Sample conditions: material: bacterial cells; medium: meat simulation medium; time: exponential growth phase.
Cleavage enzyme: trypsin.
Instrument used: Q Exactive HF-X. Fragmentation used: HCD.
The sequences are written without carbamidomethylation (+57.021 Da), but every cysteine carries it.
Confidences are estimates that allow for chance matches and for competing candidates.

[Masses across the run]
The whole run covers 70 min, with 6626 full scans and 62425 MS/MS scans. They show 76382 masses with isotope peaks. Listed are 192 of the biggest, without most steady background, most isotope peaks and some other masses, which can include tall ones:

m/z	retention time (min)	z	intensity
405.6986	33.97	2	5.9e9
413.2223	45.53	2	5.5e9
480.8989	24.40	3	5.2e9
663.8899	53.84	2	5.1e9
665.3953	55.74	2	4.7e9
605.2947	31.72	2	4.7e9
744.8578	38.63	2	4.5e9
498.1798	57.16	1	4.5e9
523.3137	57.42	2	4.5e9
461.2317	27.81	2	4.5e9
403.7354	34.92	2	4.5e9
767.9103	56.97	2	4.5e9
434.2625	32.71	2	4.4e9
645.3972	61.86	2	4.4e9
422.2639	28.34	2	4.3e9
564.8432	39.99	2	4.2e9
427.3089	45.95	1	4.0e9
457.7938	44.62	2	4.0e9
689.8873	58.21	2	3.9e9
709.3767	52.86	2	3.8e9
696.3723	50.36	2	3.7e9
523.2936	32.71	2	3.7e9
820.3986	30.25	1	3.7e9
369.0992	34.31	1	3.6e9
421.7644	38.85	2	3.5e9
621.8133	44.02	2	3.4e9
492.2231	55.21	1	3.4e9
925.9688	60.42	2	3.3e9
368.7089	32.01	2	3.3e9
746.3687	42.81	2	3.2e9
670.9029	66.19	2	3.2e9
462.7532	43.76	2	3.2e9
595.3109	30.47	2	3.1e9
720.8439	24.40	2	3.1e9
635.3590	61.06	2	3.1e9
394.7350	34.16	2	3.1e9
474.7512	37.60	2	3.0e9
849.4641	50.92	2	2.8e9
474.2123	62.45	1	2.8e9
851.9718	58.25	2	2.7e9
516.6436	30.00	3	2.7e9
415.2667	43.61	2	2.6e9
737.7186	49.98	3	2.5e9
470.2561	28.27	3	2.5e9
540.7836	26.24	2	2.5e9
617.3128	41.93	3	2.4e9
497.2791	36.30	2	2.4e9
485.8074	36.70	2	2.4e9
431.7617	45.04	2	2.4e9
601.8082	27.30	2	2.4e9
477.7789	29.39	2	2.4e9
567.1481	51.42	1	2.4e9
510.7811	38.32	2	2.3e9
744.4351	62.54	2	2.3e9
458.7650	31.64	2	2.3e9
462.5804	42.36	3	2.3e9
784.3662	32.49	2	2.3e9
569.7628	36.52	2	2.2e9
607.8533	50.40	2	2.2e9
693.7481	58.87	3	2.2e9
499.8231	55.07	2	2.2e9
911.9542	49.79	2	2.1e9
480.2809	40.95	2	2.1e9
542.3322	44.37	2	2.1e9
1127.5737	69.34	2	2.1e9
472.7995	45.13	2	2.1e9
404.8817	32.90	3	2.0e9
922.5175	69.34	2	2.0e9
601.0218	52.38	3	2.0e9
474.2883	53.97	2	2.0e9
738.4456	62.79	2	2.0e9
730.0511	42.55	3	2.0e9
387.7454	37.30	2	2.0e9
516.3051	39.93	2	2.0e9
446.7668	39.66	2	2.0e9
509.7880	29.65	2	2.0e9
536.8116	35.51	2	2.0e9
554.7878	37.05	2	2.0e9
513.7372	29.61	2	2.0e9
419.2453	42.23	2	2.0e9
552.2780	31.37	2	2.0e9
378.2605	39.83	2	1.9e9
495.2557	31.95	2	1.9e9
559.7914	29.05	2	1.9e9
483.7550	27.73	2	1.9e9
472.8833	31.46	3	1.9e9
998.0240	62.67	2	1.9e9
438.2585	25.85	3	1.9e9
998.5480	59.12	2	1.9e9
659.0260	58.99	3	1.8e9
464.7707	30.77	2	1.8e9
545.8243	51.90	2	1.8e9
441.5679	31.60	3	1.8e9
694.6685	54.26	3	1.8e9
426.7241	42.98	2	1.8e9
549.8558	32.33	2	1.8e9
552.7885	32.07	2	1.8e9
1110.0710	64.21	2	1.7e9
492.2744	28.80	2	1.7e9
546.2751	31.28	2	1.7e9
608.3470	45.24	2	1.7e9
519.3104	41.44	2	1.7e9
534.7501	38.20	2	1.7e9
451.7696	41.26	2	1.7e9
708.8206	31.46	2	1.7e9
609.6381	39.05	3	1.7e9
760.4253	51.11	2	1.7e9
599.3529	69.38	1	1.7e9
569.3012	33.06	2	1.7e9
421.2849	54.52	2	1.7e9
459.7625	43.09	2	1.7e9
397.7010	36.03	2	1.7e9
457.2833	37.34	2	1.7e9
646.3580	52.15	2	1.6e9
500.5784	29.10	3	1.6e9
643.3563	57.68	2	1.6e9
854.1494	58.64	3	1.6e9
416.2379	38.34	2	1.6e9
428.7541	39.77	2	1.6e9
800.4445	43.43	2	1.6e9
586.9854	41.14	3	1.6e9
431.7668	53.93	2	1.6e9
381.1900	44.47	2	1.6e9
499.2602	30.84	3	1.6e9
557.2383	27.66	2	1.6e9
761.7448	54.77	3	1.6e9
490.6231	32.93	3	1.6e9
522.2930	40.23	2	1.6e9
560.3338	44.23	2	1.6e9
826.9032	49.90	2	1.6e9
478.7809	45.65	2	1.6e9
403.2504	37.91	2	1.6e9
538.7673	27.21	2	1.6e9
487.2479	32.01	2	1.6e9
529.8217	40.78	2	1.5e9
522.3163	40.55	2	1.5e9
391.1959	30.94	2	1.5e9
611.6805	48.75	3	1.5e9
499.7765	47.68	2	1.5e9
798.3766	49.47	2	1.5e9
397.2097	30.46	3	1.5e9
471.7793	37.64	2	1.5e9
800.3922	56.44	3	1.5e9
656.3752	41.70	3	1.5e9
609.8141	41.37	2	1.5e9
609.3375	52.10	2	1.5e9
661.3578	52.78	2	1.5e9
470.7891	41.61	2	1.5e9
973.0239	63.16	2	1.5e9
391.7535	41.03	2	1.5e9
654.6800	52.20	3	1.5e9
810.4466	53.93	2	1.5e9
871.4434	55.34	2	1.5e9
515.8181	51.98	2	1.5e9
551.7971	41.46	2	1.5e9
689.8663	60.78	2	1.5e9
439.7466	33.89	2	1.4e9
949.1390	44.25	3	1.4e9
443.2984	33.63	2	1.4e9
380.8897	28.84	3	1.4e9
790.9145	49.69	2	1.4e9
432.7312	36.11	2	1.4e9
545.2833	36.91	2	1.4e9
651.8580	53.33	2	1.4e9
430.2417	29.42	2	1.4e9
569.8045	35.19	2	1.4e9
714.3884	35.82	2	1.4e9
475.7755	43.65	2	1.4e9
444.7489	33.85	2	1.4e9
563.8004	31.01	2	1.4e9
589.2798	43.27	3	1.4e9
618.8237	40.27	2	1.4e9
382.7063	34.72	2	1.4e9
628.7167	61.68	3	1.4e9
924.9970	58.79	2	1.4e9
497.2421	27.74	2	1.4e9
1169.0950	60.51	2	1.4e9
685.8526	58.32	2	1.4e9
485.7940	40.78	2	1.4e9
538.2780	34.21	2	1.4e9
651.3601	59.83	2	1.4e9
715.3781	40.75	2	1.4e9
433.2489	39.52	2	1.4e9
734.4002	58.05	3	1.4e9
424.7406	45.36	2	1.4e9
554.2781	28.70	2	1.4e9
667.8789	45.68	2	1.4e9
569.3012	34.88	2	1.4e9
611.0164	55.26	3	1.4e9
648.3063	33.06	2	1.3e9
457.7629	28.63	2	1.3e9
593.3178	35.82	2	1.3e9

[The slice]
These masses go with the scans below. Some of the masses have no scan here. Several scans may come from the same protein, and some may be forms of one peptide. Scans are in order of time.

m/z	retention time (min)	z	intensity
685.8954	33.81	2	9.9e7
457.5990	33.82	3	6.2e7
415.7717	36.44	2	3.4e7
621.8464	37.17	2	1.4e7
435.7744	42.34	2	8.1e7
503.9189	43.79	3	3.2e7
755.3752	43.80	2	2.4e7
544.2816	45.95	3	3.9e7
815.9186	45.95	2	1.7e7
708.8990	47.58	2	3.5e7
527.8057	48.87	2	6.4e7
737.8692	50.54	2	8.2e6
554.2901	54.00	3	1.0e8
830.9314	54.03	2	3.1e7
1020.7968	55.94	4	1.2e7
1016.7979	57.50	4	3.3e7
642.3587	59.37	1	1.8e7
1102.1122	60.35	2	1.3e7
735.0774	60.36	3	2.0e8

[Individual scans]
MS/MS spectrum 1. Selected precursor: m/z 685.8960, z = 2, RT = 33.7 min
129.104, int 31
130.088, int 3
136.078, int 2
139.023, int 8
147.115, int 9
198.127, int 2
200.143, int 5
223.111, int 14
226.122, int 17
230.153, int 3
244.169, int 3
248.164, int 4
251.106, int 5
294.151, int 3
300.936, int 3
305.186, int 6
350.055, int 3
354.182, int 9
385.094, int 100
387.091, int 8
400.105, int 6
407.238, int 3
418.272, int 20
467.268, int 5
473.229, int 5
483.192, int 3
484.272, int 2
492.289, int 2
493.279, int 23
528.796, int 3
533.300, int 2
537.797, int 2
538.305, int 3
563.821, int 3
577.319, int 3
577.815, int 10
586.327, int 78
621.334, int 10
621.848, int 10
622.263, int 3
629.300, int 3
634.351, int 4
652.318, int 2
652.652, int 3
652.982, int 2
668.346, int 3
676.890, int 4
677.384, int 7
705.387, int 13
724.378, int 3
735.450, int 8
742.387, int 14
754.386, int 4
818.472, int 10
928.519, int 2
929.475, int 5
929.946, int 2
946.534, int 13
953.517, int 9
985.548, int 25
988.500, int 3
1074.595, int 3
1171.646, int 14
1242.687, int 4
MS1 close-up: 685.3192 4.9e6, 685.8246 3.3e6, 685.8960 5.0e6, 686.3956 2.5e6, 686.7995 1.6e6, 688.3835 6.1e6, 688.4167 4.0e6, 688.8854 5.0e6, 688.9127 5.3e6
Assignments: y1-H2O = 129.104, y1-NH3 = 130.088, y1 = 147.115, PQ-CO internal = 198.127, b2 = 200.143, PQ internal = 226.122, y2-H2O = 230.153, y2 = 248.164, y3 = 305.186, PQQ internal = 354.182, y4 = 418.272, PQQI internal = 467.268, y10-H2O(2+) = 528.796, y5 = 533.300, y10(2+) = 537.797, PQQIA internal = 538.305, y11-H2O(2+) = 577.319, y11-NH3(2+) = 577.815, y11(2+) = 586.327, y12(2+) = 621.848, y6 = 634.351, prec-H2O(2+) = 676.890, prec-NH3(2+) = 677.384, y7 = 705.387, y8 = 818.472, y9-H2O = 928.519, y9 = 946.534, b9 = 953.517, y10 = 1074.595, y11 = 1171.646, y12 = 1242.687
Possible peptides: {"KAPQQIATDLGTK": "secure"}

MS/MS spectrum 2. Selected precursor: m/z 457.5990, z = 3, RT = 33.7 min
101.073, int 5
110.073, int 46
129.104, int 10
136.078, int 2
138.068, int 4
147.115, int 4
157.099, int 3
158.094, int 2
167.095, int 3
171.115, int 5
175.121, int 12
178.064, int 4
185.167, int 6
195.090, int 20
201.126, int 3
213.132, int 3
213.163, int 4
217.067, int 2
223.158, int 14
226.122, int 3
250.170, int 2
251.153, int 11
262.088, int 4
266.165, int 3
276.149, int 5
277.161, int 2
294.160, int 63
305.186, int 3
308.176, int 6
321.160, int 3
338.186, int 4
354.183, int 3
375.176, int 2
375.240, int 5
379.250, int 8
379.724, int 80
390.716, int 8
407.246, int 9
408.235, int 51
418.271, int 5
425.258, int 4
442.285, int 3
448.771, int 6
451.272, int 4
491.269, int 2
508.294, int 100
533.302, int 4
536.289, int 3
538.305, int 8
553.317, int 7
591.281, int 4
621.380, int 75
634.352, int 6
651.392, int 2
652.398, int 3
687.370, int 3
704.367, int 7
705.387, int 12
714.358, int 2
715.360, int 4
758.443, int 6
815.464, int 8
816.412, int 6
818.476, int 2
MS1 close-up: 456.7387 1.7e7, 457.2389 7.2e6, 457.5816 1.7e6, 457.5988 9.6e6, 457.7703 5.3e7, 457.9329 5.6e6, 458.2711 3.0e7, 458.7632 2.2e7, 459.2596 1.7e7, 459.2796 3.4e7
The same neutral mass as scan 1, at another charge and at about the same time. Shared peaks include that scan's y1, y3, y4, y5, y6, y7 and y8.
Assignments: Q immonium = 101.073, y1-H2O = 129.104, y1 = 147.115, y4-NH3(2+) = 201.126, b4(2+) = 213.132, b5(2+) = 277.161, y3 = 305.186, b4-H2O = 407.246, y4 = 418.271, b4 = 425.258, y5 = 533.302, b5-NH3 = 536.289, b5 = 553.317, y6 = 634.352, y7 = 705.387, y8 = 818.476
Possible peptides: {"KAPQQIATDLGTK": "probable"}
Likely interfering peptide: VGHIGLYR (2+, m/z 457.77): b2 = 157.099, y1 = 175.121, b3 = 294.160, y2 = 338.186, y3 = 451.272, y4 = 508.294, y5 = 621.380, y6 = 758.443, y7 = 815.464

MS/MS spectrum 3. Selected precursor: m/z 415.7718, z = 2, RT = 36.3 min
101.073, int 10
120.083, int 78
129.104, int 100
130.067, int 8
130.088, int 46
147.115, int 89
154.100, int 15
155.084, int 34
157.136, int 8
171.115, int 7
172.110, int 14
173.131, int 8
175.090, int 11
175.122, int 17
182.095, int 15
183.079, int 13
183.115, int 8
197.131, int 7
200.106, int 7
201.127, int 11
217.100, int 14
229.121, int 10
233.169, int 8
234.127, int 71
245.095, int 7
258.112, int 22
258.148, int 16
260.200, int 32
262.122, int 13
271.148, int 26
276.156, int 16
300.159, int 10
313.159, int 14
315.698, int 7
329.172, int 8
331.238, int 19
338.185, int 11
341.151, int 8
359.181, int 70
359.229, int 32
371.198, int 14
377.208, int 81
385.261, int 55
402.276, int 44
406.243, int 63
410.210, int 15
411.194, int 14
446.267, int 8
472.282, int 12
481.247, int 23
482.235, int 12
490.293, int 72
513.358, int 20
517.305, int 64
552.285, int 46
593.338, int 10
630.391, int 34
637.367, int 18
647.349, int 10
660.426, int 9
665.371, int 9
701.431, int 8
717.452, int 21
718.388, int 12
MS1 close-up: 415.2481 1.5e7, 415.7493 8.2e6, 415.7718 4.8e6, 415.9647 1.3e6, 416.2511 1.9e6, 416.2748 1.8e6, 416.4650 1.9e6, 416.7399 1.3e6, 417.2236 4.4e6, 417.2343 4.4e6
Assignments: F immonium = 120.083, b2 = 171.115, y1 = 175.122, y6(2+) = 359.229, y3 = 385.261, y4 = 513.358, y5 = 660.426, y6 = 717.452
Possible peptides: {"LGFKPIR": "secure"}

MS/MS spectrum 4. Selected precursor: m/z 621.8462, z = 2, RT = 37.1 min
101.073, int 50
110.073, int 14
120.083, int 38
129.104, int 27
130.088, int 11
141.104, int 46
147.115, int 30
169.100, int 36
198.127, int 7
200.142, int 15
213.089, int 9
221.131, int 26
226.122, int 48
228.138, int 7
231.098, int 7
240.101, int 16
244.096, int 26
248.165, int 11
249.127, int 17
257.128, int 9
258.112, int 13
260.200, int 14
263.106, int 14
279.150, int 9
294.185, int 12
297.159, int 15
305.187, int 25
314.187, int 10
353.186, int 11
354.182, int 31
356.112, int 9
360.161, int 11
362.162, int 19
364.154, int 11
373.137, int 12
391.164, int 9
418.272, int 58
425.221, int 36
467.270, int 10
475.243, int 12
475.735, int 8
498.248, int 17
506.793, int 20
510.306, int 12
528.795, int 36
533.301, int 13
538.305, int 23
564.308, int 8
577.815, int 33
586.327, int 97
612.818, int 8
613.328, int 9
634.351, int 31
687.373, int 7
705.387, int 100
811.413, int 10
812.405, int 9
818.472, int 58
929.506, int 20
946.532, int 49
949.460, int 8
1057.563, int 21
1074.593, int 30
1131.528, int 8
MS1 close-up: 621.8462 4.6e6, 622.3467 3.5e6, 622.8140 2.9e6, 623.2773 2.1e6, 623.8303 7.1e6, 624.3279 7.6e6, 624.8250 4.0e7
Compared with scan 2, this peptide measures about 128.10 Da lighter. Recurring here: that scan's y1, y3, y4, y5, y6, y7 and y8. Shifted by that mass: scan 2's b4 to 297.159 (b3 here), b5 to 425.221 (b4 here).
Assignments: Q immonium = 101.073, y1-H2O = 129.104, y1-NH3 = 130.088, a2 = 141.104, y1 = 147.115, b2 = 169.100, PQ-CO internal = 198.127, PQ internal = 226.122, y2 = 248.165, QQ internal = 257.128, b3-H2O = 279.150, b3 = 297.159, y3 = 305.187, PQQ internal = 354.182, y4 = 418.272, b4 = 425.221, PQQI internal = 467.270, a5 = 510.306, y10-H2O(2+) = 528.795, y5 = 533.301, b5 = 538.305, y11-NH3(2+) = 577.815, y11(2+) = 586.327, prec-NH3(2+) = 613.328, y6 = 634.351, y7-H2O = 687.373, y7 = 705.387, y8 = 818.472, y9-NH3 = 929.506, y9 = 946.532, y10-NH3 = 1057.563, y10 = 1074.593
Possible peptides: {"APQQIATDLGTK": "secure"}

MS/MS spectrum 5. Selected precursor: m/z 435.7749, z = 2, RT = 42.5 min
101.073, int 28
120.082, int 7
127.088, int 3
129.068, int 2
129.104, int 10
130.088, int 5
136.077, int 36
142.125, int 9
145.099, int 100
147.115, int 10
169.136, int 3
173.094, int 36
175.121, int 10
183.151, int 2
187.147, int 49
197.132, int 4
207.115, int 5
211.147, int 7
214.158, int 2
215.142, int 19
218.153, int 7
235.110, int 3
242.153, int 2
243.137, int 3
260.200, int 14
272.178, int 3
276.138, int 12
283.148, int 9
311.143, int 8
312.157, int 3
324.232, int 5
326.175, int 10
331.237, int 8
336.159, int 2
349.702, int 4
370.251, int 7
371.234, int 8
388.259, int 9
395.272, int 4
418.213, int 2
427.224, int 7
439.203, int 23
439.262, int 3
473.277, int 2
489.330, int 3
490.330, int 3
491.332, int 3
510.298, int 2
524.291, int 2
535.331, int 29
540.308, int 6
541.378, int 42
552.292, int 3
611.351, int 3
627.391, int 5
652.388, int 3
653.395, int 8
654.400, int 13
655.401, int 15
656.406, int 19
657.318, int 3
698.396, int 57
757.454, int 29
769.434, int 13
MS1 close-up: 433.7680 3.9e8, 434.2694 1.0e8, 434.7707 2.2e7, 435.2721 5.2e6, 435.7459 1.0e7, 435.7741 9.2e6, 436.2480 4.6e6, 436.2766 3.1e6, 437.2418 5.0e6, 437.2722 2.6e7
Assignments: y1-H2O = 129.104, y1-NH3 = 130.088, y1 = 147.115, a2 = 187.147, b2-H2O = 197.132, b2 = 215.142, y2 = 218.153, b3-H2O = 312.157, PLI internal = 324.232, DPL internal = 326.175, y3 = 331.237, PLIA internal = 395.272, b4 = 427.224, DPLI internal = 439.262, b5 = 540.308, y5 = 541.378, b6 = 653.395, y6 = 656.406, y7 = 757.454
Possible peptides: {"ITDPLIAK": "secure"}
Likely interfering peptide: TAYFQIK (2+, m/z 435.75): b2 = 173.094, y2 = 260.200, b3 = 336.159, y3 = 388.259, y4 = 535.331, y5 = 698.396, y6 = 769.434

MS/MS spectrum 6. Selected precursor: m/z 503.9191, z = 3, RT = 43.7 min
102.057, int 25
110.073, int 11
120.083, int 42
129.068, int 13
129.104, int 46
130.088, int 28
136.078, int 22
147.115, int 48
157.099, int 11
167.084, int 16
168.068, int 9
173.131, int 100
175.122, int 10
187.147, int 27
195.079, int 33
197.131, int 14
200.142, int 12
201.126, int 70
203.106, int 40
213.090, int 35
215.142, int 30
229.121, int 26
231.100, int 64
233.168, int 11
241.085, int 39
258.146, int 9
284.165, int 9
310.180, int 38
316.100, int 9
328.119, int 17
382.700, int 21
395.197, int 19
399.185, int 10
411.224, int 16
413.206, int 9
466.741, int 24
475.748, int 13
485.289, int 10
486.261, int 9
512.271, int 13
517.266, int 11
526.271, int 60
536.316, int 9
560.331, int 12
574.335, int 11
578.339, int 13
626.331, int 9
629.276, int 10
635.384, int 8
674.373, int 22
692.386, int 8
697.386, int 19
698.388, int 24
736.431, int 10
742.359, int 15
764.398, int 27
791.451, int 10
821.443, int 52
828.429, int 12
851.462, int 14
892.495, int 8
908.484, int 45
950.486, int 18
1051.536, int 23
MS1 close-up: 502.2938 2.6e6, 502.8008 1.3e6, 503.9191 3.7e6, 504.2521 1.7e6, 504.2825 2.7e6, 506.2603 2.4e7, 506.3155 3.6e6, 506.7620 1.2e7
Assignments: a1 = 102.057, H immonium = 110.073, F immonium = 120.083, y1-H2O = 129.104, y1-NH3 = 130.088, Y immonium = 136.078, y1 = 147.115, a2 = 231.100, b2-H2O = 241.085, y2 = 310.180, b3-H2O = 328.119, FNH internal = 399.185, y6(2+) = 411.224, y7-H2O(2+) = 466.741, y7(2+) = 475.748, FNHI internal = 512.271, y8-H2O(2+) = 517.266, y8(2+) = 526.271, y4 = 560.331, y10(2+) = 626.331, y5 = 674.373, y6 = 821.443, y7 = 950.486, y8 = 1051.536
Possible peptides: {"EESLTEFNHIYK": "secure"}
Likely interfering peptide: VGDTVLFEK (2+, m/z 504.28): b2 = 157.099, y4 = 536.316, y5 = 635.384, y6 = 736.431, y7 = 851.462, y8 = 908.484

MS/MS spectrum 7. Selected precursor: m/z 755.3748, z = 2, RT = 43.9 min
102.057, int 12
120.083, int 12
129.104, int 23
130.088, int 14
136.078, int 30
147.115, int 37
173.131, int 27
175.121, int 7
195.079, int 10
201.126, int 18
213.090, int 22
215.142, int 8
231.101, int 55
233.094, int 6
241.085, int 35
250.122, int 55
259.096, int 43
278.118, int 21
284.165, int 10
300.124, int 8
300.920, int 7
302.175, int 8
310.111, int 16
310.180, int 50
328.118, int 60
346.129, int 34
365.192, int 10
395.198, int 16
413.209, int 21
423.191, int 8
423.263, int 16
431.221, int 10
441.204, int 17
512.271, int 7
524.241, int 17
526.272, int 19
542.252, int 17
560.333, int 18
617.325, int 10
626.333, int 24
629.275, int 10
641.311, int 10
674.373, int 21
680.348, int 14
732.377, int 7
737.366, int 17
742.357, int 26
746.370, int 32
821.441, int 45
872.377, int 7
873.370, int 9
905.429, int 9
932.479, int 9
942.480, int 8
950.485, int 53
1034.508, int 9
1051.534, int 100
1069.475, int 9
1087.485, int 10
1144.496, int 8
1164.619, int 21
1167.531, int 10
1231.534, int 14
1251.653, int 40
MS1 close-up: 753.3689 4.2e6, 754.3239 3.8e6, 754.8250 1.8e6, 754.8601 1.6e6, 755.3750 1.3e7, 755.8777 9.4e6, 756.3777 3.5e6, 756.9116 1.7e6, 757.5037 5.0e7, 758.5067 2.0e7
Same neutral mass as scan 6, at another charge and at about the same time. The peaks in common include that scan's y1, y2, y5, y6, y7, y8, y8(2+) and y10(2+).
Assignments: a1 = 102.057, F immonium = 120.083, y1-H2O = 129.104, y1-NH3 = 130.088, Y immonium = 136.078, y1 = 147.115, SL-CO internal = 173.131, SL internal = 201.126, LT internal = 215.142, a2 = 231.101, b2-H2O = 241.085, b2 = 259.096, SLT-H2O internal = 284.165, SLT internal = 302.175, y2 = 310.180, b3-H2O = 328.118, b3 = 346.129, y3 = 423.263, ESLT internal = 431.221, b4-H2O = 441.204, FNHI internal = 512.271, y8(2+) = 526.272, b5-H2O = 542.252, y10-H2O(2+) = 617.325, y10(2+) = 626.333, y5 = 674.373, prec-H2O(2+) = 746.370, y6 = 821.441, y7-H2O = 932.479, y7 = 950.485, y8-NH3 = 1034.508, y8 = 1051.534, b9-H2O = 1069.475, b9 = 1087.485, y9 = 1164.619, y10 = 1251.653
Possible peptides: {"EESLTEFNHIYK": "secure"}

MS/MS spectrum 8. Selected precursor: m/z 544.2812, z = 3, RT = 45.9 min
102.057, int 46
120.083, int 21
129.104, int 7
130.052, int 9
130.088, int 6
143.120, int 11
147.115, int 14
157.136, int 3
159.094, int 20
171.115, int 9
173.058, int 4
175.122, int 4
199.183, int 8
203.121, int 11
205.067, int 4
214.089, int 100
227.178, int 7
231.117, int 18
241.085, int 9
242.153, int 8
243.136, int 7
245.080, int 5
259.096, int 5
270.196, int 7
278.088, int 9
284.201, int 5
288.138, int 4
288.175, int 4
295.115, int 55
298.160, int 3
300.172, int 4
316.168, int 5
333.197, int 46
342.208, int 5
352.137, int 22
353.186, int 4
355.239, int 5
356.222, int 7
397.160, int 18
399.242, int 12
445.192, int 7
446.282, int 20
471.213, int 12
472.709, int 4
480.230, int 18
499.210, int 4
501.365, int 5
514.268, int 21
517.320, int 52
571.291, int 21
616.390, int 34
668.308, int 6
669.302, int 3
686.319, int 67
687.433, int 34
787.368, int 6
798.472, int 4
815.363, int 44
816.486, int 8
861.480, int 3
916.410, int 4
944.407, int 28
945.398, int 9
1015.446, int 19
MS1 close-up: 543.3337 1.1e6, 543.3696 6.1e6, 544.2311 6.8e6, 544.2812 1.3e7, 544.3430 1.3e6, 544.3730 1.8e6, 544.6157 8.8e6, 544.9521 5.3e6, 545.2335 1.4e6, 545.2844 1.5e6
Assignments: E immonium = 102.057, y1-H2O = 129.104, y1-NH3 = 130.088, AV-CO internal = 143.120, y1 = 147.115, W immonium = 159.094, AV internal = 171.115, DG internal = 173.058, EE-H2O internal = 241.085, AVA internal = 242.153, LE internal = 243.136, ED internal = 245.080, EE internal = 259.096, b2 = 270.196, VAL internal = 284.201, y2-NH3 = 316.168, y2 = 333.197, AVAL internal = 355.239, b3 = 399.242, y3 = 446.282, b8(2+) = 472.709, b4 = 514.268, y4 = 517.320, b5 = 571.291, y5 = 616.390, b6-H2O = 668.308, b6 = 686.319, y6 = 687.433, a7 = 787.368, b7 = 815.363, a8 = 916.410, b8 = 944.407, b9 = 1015.446
Possible peptides: {"RLEDGDEEAVALWK": "secure"}

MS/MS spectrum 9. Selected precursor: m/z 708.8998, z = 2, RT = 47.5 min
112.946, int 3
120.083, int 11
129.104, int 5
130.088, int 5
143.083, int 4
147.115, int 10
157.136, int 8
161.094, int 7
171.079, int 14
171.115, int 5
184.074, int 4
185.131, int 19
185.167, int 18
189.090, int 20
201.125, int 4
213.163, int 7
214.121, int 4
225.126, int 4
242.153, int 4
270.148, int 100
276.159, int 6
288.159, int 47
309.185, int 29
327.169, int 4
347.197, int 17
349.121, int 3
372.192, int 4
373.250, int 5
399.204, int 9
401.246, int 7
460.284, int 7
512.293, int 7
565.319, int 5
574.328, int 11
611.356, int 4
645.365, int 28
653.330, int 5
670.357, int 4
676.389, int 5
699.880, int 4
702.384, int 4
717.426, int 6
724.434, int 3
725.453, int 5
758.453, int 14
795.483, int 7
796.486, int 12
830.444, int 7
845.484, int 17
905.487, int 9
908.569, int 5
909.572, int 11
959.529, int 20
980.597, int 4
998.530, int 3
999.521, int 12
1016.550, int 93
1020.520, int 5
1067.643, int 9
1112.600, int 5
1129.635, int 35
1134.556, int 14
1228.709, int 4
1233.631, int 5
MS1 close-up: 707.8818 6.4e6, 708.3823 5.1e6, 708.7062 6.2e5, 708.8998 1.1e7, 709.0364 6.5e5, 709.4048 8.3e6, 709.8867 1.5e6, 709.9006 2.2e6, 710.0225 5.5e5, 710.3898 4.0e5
Assignments: y1-H2O = 129.104, y1-NH3 = 130.088, y1 = 147.115, IA-CO internal = 157.136, a2 = 161.094, b2-H2O = 171.079, IG internal = 171.115, IA internal = 185.131, VI-CO internal = 185.167, b2 = 189.090, TV internal = 201.125, VI internal = 213.163, b3-H2O = 270.148, y2 = 276.159, b3 = 288.159, y3 = 347.197, IGNS internal = 372.192, a4 = 373.250, b4 = 401.246, y4 = 460.284, y11(2+) = 565.319, y5 = 574.328, y6 = 645.365, y7 = 758.453, y8 = 845.484, y9 = 959.529, y10-NH3 = 999.521, y10 = 1016.550, y11-NH3 = 1112.600, y11 = 1129.635, y12 = 1228.709
Possible peptides: {"STVIGNSIANIAEK": "secure"}
Likely interfering peptide: GSGM(ox)SALALVLHDK (2+, m/z 707.88): b4 = 349.121, y3 = 399.204, y4 = 512.293, y5 = 611.356, y7 = 795.483, y8 = 908.569

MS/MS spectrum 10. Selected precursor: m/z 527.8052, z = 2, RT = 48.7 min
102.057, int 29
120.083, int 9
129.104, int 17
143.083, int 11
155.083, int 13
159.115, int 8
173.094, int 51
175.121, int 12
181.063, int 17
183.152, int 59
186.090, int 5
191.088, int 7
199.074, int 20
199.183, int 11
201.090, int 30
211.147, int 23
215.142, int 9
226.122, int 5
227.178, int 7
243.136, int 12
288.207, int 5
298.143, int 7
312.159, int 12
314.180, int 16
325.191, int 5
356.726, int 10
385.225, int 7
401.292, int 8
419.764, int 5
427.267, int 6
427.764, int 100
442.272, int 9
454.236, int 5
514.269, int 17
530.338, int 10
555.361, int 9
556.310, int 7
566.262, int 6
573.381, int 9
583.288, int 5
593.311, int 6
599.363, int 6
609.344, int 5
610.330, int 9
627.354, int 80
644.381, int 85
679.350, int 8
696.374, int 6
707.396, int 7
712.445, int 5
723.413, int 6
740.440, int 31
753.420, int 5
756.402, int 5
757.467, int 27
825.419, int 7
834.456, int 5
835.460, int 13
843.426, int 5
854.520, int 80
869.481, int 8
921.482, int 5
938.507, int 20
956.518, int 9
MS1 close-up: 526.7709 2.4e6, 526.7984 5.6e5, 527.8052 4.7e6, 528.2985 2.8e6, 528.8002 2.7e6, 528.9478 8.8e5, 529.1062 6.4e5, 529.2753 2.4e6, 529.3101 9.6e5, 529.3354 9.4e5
Assignments: E immonium = 102.057, a2 = 173.094, y1 = 175.121, PI-CO internal = 183.152, LL-CO internal = 199.183, b2 = 201.090, PI internal = 211.147, EL-CO internal = 215.142, LL internal = 227.178, EL internal = 243.136, y2 = 288.207, b3 = 298.143, y5-NH3(2+) = 314.180, PIN internal = 325.191, y3 = 401.292, y7(2+) = 427.764, EPIN internal = 454.236, y4 = 530.338, y5-NH3 = 627.354, y5 = 644.381, y6-NH3 = 740.440, y6 = 757.467, y7 = 854.520
Possible peptides: {"AEPINELLR": "secure"}

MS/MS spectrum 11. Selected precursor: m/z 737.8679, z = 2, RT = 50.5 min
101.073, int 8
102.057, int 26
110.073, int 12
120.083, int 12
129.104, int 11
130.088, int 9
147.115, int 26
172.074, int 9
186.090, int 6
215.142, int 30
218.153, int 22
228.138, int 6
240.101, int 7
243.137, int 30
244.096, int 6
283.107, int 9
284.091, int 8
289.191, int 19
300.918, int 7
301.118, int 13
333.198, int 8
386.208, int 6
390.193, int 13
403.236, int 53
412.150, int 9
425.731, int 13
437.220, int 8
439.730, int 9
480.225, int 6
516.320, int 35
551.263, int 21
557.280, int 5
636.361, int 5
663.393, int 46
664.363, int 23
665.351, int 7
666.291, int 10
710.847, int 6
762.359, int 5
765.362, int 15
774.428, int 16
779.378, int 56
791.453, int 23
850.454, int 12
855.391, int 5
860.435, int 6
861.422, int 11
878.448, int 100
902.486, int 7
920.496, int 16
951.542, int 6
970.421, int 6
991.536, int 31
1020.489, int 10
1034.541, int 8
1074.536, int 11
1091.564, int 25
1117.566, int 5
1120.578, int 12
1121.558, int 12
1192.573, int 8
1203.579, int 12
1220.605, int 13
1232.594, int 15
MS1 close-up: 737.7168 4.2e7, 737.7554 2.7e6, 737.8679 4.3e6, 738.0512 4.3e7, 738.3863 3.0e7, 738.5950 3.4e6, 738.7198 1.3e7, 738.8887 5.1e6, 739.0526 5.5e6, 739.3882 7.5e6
Compared with scan 8, the neutral mass is about 156.10 Da lighter. Recurring here: scan 8's y1 and y2. Moved by the same mass: scan 8's b3 to 243.137 (b2 here).
Assignments: E immonium = 102.057, y1-H2O = 129.104, y1-NH3 = 130.088, y1 = 147.115, a2 = 215.142, b2 = 243.137, y2 = 333.198, y10 = 1117.566, y11 = 1232.594
Possible peptides: {"LEDGDEEAVALWK": "probable"}
Likely interfering peptide: LGEHNIDVLEGNEQFINAAK (3+, m/z 737.72): y2 = 218.153, y3 = 289.191, y4 = 403.236, b4 = 437.220, y5 = 516.320, b5 = 551.263, y6 = 663.393, b7 = 779.378, y7 = 791.453, b8 = 878.448, y8 = 920.496, b9 = 991.536, y9 = 1034.541, y10 = 1091.564, b10 = 1120.578, y11 = 1220.605

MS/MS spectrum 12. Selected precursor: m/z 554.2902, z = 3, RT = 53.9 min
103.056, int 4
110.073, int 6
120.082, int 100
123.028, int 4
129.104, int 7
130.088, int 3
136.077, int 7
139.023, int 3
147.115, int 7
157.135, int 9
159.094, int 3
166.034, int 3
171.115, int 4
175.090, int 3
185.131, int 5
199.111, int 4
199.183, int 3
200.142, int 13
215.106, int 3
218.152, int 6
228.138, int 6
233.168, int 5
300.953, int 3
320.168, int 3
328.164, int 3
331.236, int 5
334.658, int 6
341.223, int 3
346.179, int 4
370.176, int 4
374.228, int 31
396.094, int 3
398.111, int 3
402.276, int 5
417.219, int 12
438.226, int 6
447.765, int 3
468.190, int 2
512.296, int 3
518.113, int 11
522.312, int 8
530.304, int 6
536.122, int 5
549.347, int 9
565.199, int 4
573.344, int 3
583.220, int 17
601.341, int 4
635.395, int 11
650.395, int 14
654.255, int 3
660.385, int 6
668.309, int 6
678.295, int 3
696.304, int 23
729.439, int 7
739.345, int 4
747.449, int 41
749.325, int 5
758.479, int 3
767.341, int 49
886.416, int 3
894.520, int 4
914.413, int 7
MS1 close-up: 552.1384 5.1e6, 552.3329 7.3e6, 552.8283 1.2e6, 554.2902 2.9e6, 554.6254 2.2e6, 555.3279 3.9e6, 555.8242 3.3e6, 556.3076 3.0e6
Assignments: H immonium = 110.073, F immonium = 120.082, y1-H2O = 129.104, y1-NH3 = 130.088, y1 = 147.115, IA-CO internal = 157.135, PT-CO internal = 171.115, IA internal = 185.131, PT internal = 199.111, y2-H2O = 200.142, y2 = 218.152, y3 = 331.236, FPT internal = 346.179, y7(2+) = 374.228, y4 = 402.276, AFPT internal = 417.219, y8(2+) = 447.765, b5 = 468.190, PTFAL internal = 530.304, y5 = 549.347, b6 = 583.220, PTFALA internal = 601.341, y6 = 650.395, a7 = 668.309, b7-H2O = 678.295, b7 = 696.304, y7-H2O = 729.439, a8 = 739.345, y7 = 747.449, b8-H2O = 749.325, b8 = 767.341, a9 = 886.416, y8 = 894.520, b9 = 914.413
Possible peptides: {"SADHGDIAFPTFALAK": "secure"}

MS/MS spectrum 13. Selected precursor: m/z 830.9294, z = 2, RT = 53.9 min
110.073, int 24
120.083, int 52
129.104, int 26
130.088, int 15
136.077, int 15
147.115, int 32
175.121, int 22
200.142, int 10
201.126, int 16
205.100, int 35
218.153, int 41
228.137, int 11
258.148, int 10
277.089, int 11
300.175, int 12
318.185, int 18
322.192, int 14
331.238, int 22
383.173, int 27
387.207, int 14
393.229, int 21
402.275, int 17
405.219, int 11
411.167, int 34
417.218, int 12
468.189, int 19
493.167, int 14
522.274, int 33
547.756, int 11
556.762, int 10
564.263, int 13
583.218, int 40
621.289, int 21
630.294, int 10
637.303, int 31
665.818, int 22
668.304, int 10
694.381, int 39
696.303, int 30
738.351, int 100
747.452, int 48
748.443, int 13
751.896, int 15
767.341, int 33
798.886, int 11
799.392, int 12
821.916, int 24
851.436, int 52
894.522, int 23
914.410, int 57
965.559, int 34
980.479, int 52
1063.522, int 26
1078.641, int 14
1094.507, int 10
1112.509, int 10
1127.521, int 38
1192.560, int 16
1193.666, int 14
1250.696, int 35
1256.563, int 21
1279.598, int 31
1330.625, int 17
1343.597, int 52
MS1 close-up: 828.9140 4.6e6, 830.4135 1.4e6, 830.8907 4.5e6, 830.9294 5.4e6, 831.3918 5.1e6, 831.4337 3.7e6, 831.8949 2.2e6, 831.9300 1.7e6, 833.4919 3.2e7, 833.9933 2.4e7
The same neutral mass as scan 12, in a different charge state and at about the same time. Shared peaks include that scan's b8, b9, y1, y2, y3, y4, y7 and y8.
Assignments: H immonium = 110.073, F immonium = 120.083, y1-H2O = 129.104, y1-NH3 = 130.088, y1 = 147.115, y2-H2O = 200.142, y2-NH3 = 201.126, y2 = 218.153, y3 = 331.238, a4 = 383.173, y4 = 402.275, b4 = 411.167, AFPT internal = 417.218, b5 = 468.189, b11-H2O(2+) = 547.756, b11(2+) = 556.762, b6 = 583.218, b12-H2O(2+) = 621.289, b12(2+) = 630.294, b13(2+) = 665.818, a7 = 668.304, y13(2+) = 694.381, b7 = 696.303, y7 = 747.452, y14(2+) = 751.896, b8 = 767.341, y8 = 894.522, b9 = 914.410, y9 = 965.559, y10 = 1078.641, b11-H2O = 1094.507, b11 = 1112.509, y11 = 1193.666, y12 = 1250.696, b13 = 1330.625
Possible peptides: {"SADHGDIAFPTFALAK": "secure"}
Likely interfering peptide: FGISEM(ox)EITDEAFR (2+, m/z 830.89): y1 = 175.121, b2 = 205.100, b3 = 318.185, y2 = 322.192, y3 = 393.229, b4 = 405.219, y4 = 522.274, y5 = 637.303, y6 = 738.351, y7 = 851.436, y8 = 980.479, y9 = 1127.521, y10 = 1256.563, y11 = 1343.597

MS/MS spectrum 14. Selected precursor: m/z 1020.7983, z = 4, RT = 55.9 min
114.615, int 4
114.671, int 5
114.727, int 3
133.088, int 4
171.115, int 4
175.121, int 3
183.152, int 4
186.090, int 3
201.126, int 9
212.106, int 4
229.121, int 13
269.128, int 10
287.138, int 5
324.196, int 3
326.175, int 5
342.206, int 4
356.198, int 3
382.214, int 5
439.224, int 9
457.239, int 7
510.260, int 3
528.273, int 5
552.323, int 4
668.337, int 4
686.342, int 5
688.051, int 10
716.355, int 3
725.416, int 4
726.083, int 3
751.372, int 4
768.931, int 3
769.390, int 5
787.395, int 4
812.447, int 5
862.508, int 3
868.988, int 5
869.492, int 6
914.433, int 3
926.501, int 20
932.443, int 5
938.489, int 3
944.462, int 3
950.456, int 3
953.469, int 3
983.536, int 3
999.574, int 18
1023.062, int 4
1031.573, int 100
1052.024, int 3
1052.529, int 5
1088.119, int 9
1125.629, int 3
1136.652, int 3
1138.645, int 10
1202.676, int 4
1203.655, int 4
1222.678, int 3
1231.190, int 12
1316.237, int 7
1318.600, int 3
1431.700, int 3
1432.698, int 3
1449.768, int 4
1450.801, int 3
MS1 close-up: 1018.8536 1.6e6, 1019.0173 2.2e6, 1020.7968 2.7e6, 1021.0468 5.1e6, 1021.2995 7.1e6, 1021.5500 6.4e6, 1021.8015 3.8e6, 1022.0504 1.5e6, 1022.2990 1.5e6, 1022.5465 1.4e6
Assignments: IG internal = 171.115, y1 = 175.121, GQ internal = 186.090, a2 = 201.126, PN internal = 212.106, b2 = 229.121, GQT-H2O internal = 269.128, GQT internal = 287.138, b3-H2O = 324.196, PID internal = 326.175, b3 = 342.206, GLGQ internal = 356.198, b4-H2O = 439.224, b4 = 457.239, b5-H2O = 510.260, b5 = 528.273, b7-H2O = 668.337, b7 = 686.342, y19(3+) = 688.051, y6 = 716.355, y13(2+) = 725.416, y14(2+) = 768.931, b8-H2O = 769.390, b8 = 787.395, y15(2+) = 812.447, y16(2+) = 868.988, y16(2+) iso1 = 869.492, y8 = 926.501, b9-H2O = 932.443, b9 = 950.456, y19-CH4SO(2+) = 999.574, y19-NH3(2+) = 1023.062, y19(2+) = 1031.573, y20(2+) = 1088.119, y10 = 1125.629, y21(2+) = 1138.645, y22(2+) = 1202.676, y23-NH3(2+) = 1222.678, y23(2+) = 1231.190, y25(2+) = 1316.237, b13-H2O = 1318.600, b14-H2O = 1431.700, b14-H2O iso1 = 1432.698
Possible peptides: {"EVLDAGTTYGNQSIGLGQTIPIDLSSPNIAKPISM(ox)GHLR": "secure"}

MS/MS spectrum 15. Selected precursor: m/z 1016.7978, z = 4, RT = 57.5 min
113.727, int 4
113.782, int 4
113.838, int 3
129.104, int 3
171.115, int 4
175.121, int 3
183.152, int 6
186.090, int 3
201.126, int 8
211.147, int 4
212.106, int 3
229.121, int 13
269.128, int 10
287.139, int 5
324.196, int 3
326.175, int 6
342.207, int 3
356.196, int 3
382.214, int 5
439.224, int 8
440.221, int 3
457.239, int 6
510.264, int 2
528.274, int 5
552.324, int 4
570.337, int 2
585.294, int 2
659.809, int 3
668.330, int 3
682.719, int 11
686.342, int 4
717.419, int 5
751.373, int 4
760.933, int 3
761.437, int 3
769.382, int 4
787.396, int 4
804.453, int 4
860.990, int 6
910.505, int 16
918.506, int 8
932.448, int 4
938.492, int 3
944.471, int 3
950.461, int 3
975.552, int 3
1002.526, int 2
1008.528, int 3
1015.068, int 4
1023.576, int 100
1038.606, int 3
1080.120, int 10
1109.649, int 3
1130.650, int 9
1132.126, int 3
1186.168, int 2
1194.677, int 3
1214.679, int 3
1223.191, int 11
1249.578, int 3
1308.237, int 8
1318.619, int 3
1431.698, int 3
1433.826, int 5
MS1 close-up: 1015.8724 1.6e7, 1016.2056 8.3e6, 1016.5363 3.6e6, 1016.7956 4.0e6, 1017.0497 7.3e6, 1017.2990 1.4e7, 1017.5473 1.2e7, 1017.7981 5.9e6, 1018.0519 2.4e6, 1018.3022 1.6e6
Relative to scan 14, this peptide measures about 16.00 Da lighter. Shared peaks include that scan's b2, b3, b4, b5, b7, b8, b9 and y1. Shifted by that mass, divided by the ion's charge: scan 14's y8 to 910.505, y10 to 1109.649, y13(2+) to 717.419, y14(2+) to 760.933, y15(2+) to 804.453.
Assignments: IG internal = 171.115, y1 = 175.121, IP-CO internal = 183.152, GQ internal = 186.090, a2 = 201.126, IP internal = 211.147, PN internal = 212.106, b2 = 229.121, GQT-H2O internal = 269.128, GQT internal = 287.139, b3-H2O = 324.196, PID internal = 326.175, b3 = 342.207, GLGQ internal = 356.196, b4-H2O = 439.224, b4 = 457.239, b5-H2O = 510.264, b5 = 528.274, b6 = 585.294, b7-H2O = 668.330, y19(3+) = 682.719, b7 = 686.342, y13(2+) = 717.419, y14(2+) = 760.933, y14(2+) iso1 = 761.437, b8-H2O = 769.382, b8 = 787.396, y15(2+) = 804.453, y16(2+) = 860.990, y8 = 910.505, y17(2+) = 918.506, b9-H2O = 932.448, b9 = 950.461, y19-NH3(2+) = 1015.068, y19(2+) = 1023.576, y9 = 1038.606, y20(2+) = 1080.120, y10 = 1109.649, y21(2+) = 1130.650, y22-NH3(2+) = 1186.168, y22(2+) = 1194.677, y23-NH3(2+) = 1214.679, y23(2+) = 1223.191, b12 = 1249.578, y25(2+) = 1308.237, b13-H2O = 1318.619, b14-H2O = 1431.698, y13 = 1433.826
Possible peptides: {"EVLDAGTTYGNQSIGLGQTIPIDLSSPNIAKPISMGHLR": "secure"}

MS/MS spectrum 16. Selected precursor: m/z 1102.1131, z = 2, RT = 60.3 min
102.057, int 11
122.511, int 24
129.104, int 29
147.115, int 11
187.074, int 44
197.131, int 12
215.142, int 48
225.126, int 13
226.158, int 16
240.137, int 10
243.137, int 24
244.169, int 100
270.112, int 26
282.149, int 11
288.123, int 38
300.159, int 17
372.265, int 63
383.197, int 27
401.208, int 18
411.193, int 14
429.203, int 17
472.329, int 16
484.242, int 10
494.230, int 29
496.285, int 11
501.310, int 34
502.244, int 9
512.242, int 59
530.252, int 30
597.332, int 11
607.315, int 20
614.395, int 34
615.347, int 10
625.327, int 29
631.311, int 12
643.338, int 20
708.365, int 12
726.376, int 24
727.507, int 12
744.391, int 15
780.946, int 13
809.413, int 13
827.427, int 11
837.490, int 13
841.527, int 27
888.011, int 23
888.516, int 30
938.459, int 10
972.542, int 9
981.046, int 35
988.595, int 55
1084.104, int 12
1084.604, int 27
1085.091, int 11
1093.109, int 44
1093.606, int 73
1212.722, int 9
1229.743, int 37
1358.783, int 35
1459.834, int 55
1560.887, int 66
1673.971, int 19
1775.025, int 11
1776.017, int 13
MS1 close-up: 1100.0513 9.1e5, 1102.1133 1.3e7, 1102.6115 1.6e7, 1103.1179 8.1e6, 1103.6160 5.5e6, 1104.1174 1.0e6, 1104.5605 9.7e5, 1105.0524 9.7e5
Assignments: a1 = 102.057, y1-H2O = 129.104, y1 = 147.115, GE internal = 187.074, a2 = 215.142, b2-H2O = 225.126, y2-H2O = 226.158, b2 = 243.137, y2 = 244.169, GET-H2O internal = 270.112, b3-H2O = 282.149, GET internal = 288.123, b3 = 300.159, y3 = 372.265, a4 = 401.208, b4-H2O = 411.193, b4 = 429.203, y4 = 501.310, b5-H2O = 512.242, b5 = 530.252, y5 = 614.395, a6 = 615.347, b6-H2O = 625.327, b6 = 643.338, b7-H2O = 726.376, b7 = 744.391, y13(2+) = 780.946, b8-H2O = 827.427, y14(2+) = 837.490, y7 = 841.527, y15(2+) = 888.011, y15(2+) iso1 = 888.516, y17-NH3(2+) = 972.542, y17(2+) = 981.046, y8 = 988.595, prec-H2O(2+) = 1093.109, prec-NH3(2+) = 1093.606, y10-NH3 = 1212.722, y10 = 1229.743, y11 = 1358.783, y12 = 1459.834, y13 = 1560.887, y14 = 1673.971, y15 = 1775.025, y15 iso1 = 1776.017
Possible peptides: {"EIGETLTTEQIFNLLEKPK": "secure"}

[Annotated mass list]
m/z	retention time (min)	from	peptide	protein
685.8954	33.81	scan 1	KAPQQIATDLGTK	argS
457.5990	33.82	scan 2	KAPQQIATDLGTK	argS
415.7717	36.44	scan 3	LGFKPIR	argS
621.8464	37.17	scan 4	APQQIATDLGTK	argS
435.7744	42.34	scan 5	ITDPLIAK	argS
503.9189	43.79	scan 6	EESLTEFNHIYK	argS
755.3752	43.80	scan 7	EESLTEFNHIYK	argS
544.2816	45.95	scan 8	RLEDGDEEAVALWK	argS
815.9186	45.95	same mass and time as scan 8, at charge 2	RLEDGDEEAVALWK	argS
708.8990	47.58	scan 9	STVIGNSIANIAEK	argS
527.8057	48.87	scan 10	AEPINELLR	argS
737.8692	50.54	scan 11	LEDGDEEAVALWK	argS
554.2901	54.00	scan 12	SADHGDIAFPTFALAK	argS
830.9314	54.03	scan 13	SADHGDIAFPTFALAK	argS
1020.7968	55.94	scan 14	EVLDAGTTYGNQSIGLGQTIPIDLSSPNIAKPISM(ox)GHLR	argS
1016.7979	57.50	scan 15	EVLDAGTTYGNQSIGLGQTIPIDLSSPNIAKPISMGHLR	argS
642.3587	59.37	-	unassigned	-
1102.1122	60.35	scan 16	EIGETLTTEQIFNLLEKPK	argS
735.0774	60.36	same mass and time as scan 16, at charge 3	EIGETLTTEQIFNLLEKPK	argS

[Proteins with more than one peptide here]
- Scans 1, 2, 3, 4, 5, 6, 7, 8, 9, 10, 11, 12, 13, 14, 15 and 16: 12 peptides of Arginine--tRNA ligase (argS, A0AAW9K761). These scans cover residues 14-48, 52-72, 96-155, 184-192, 217-230 and 234-245 of its 563 residues.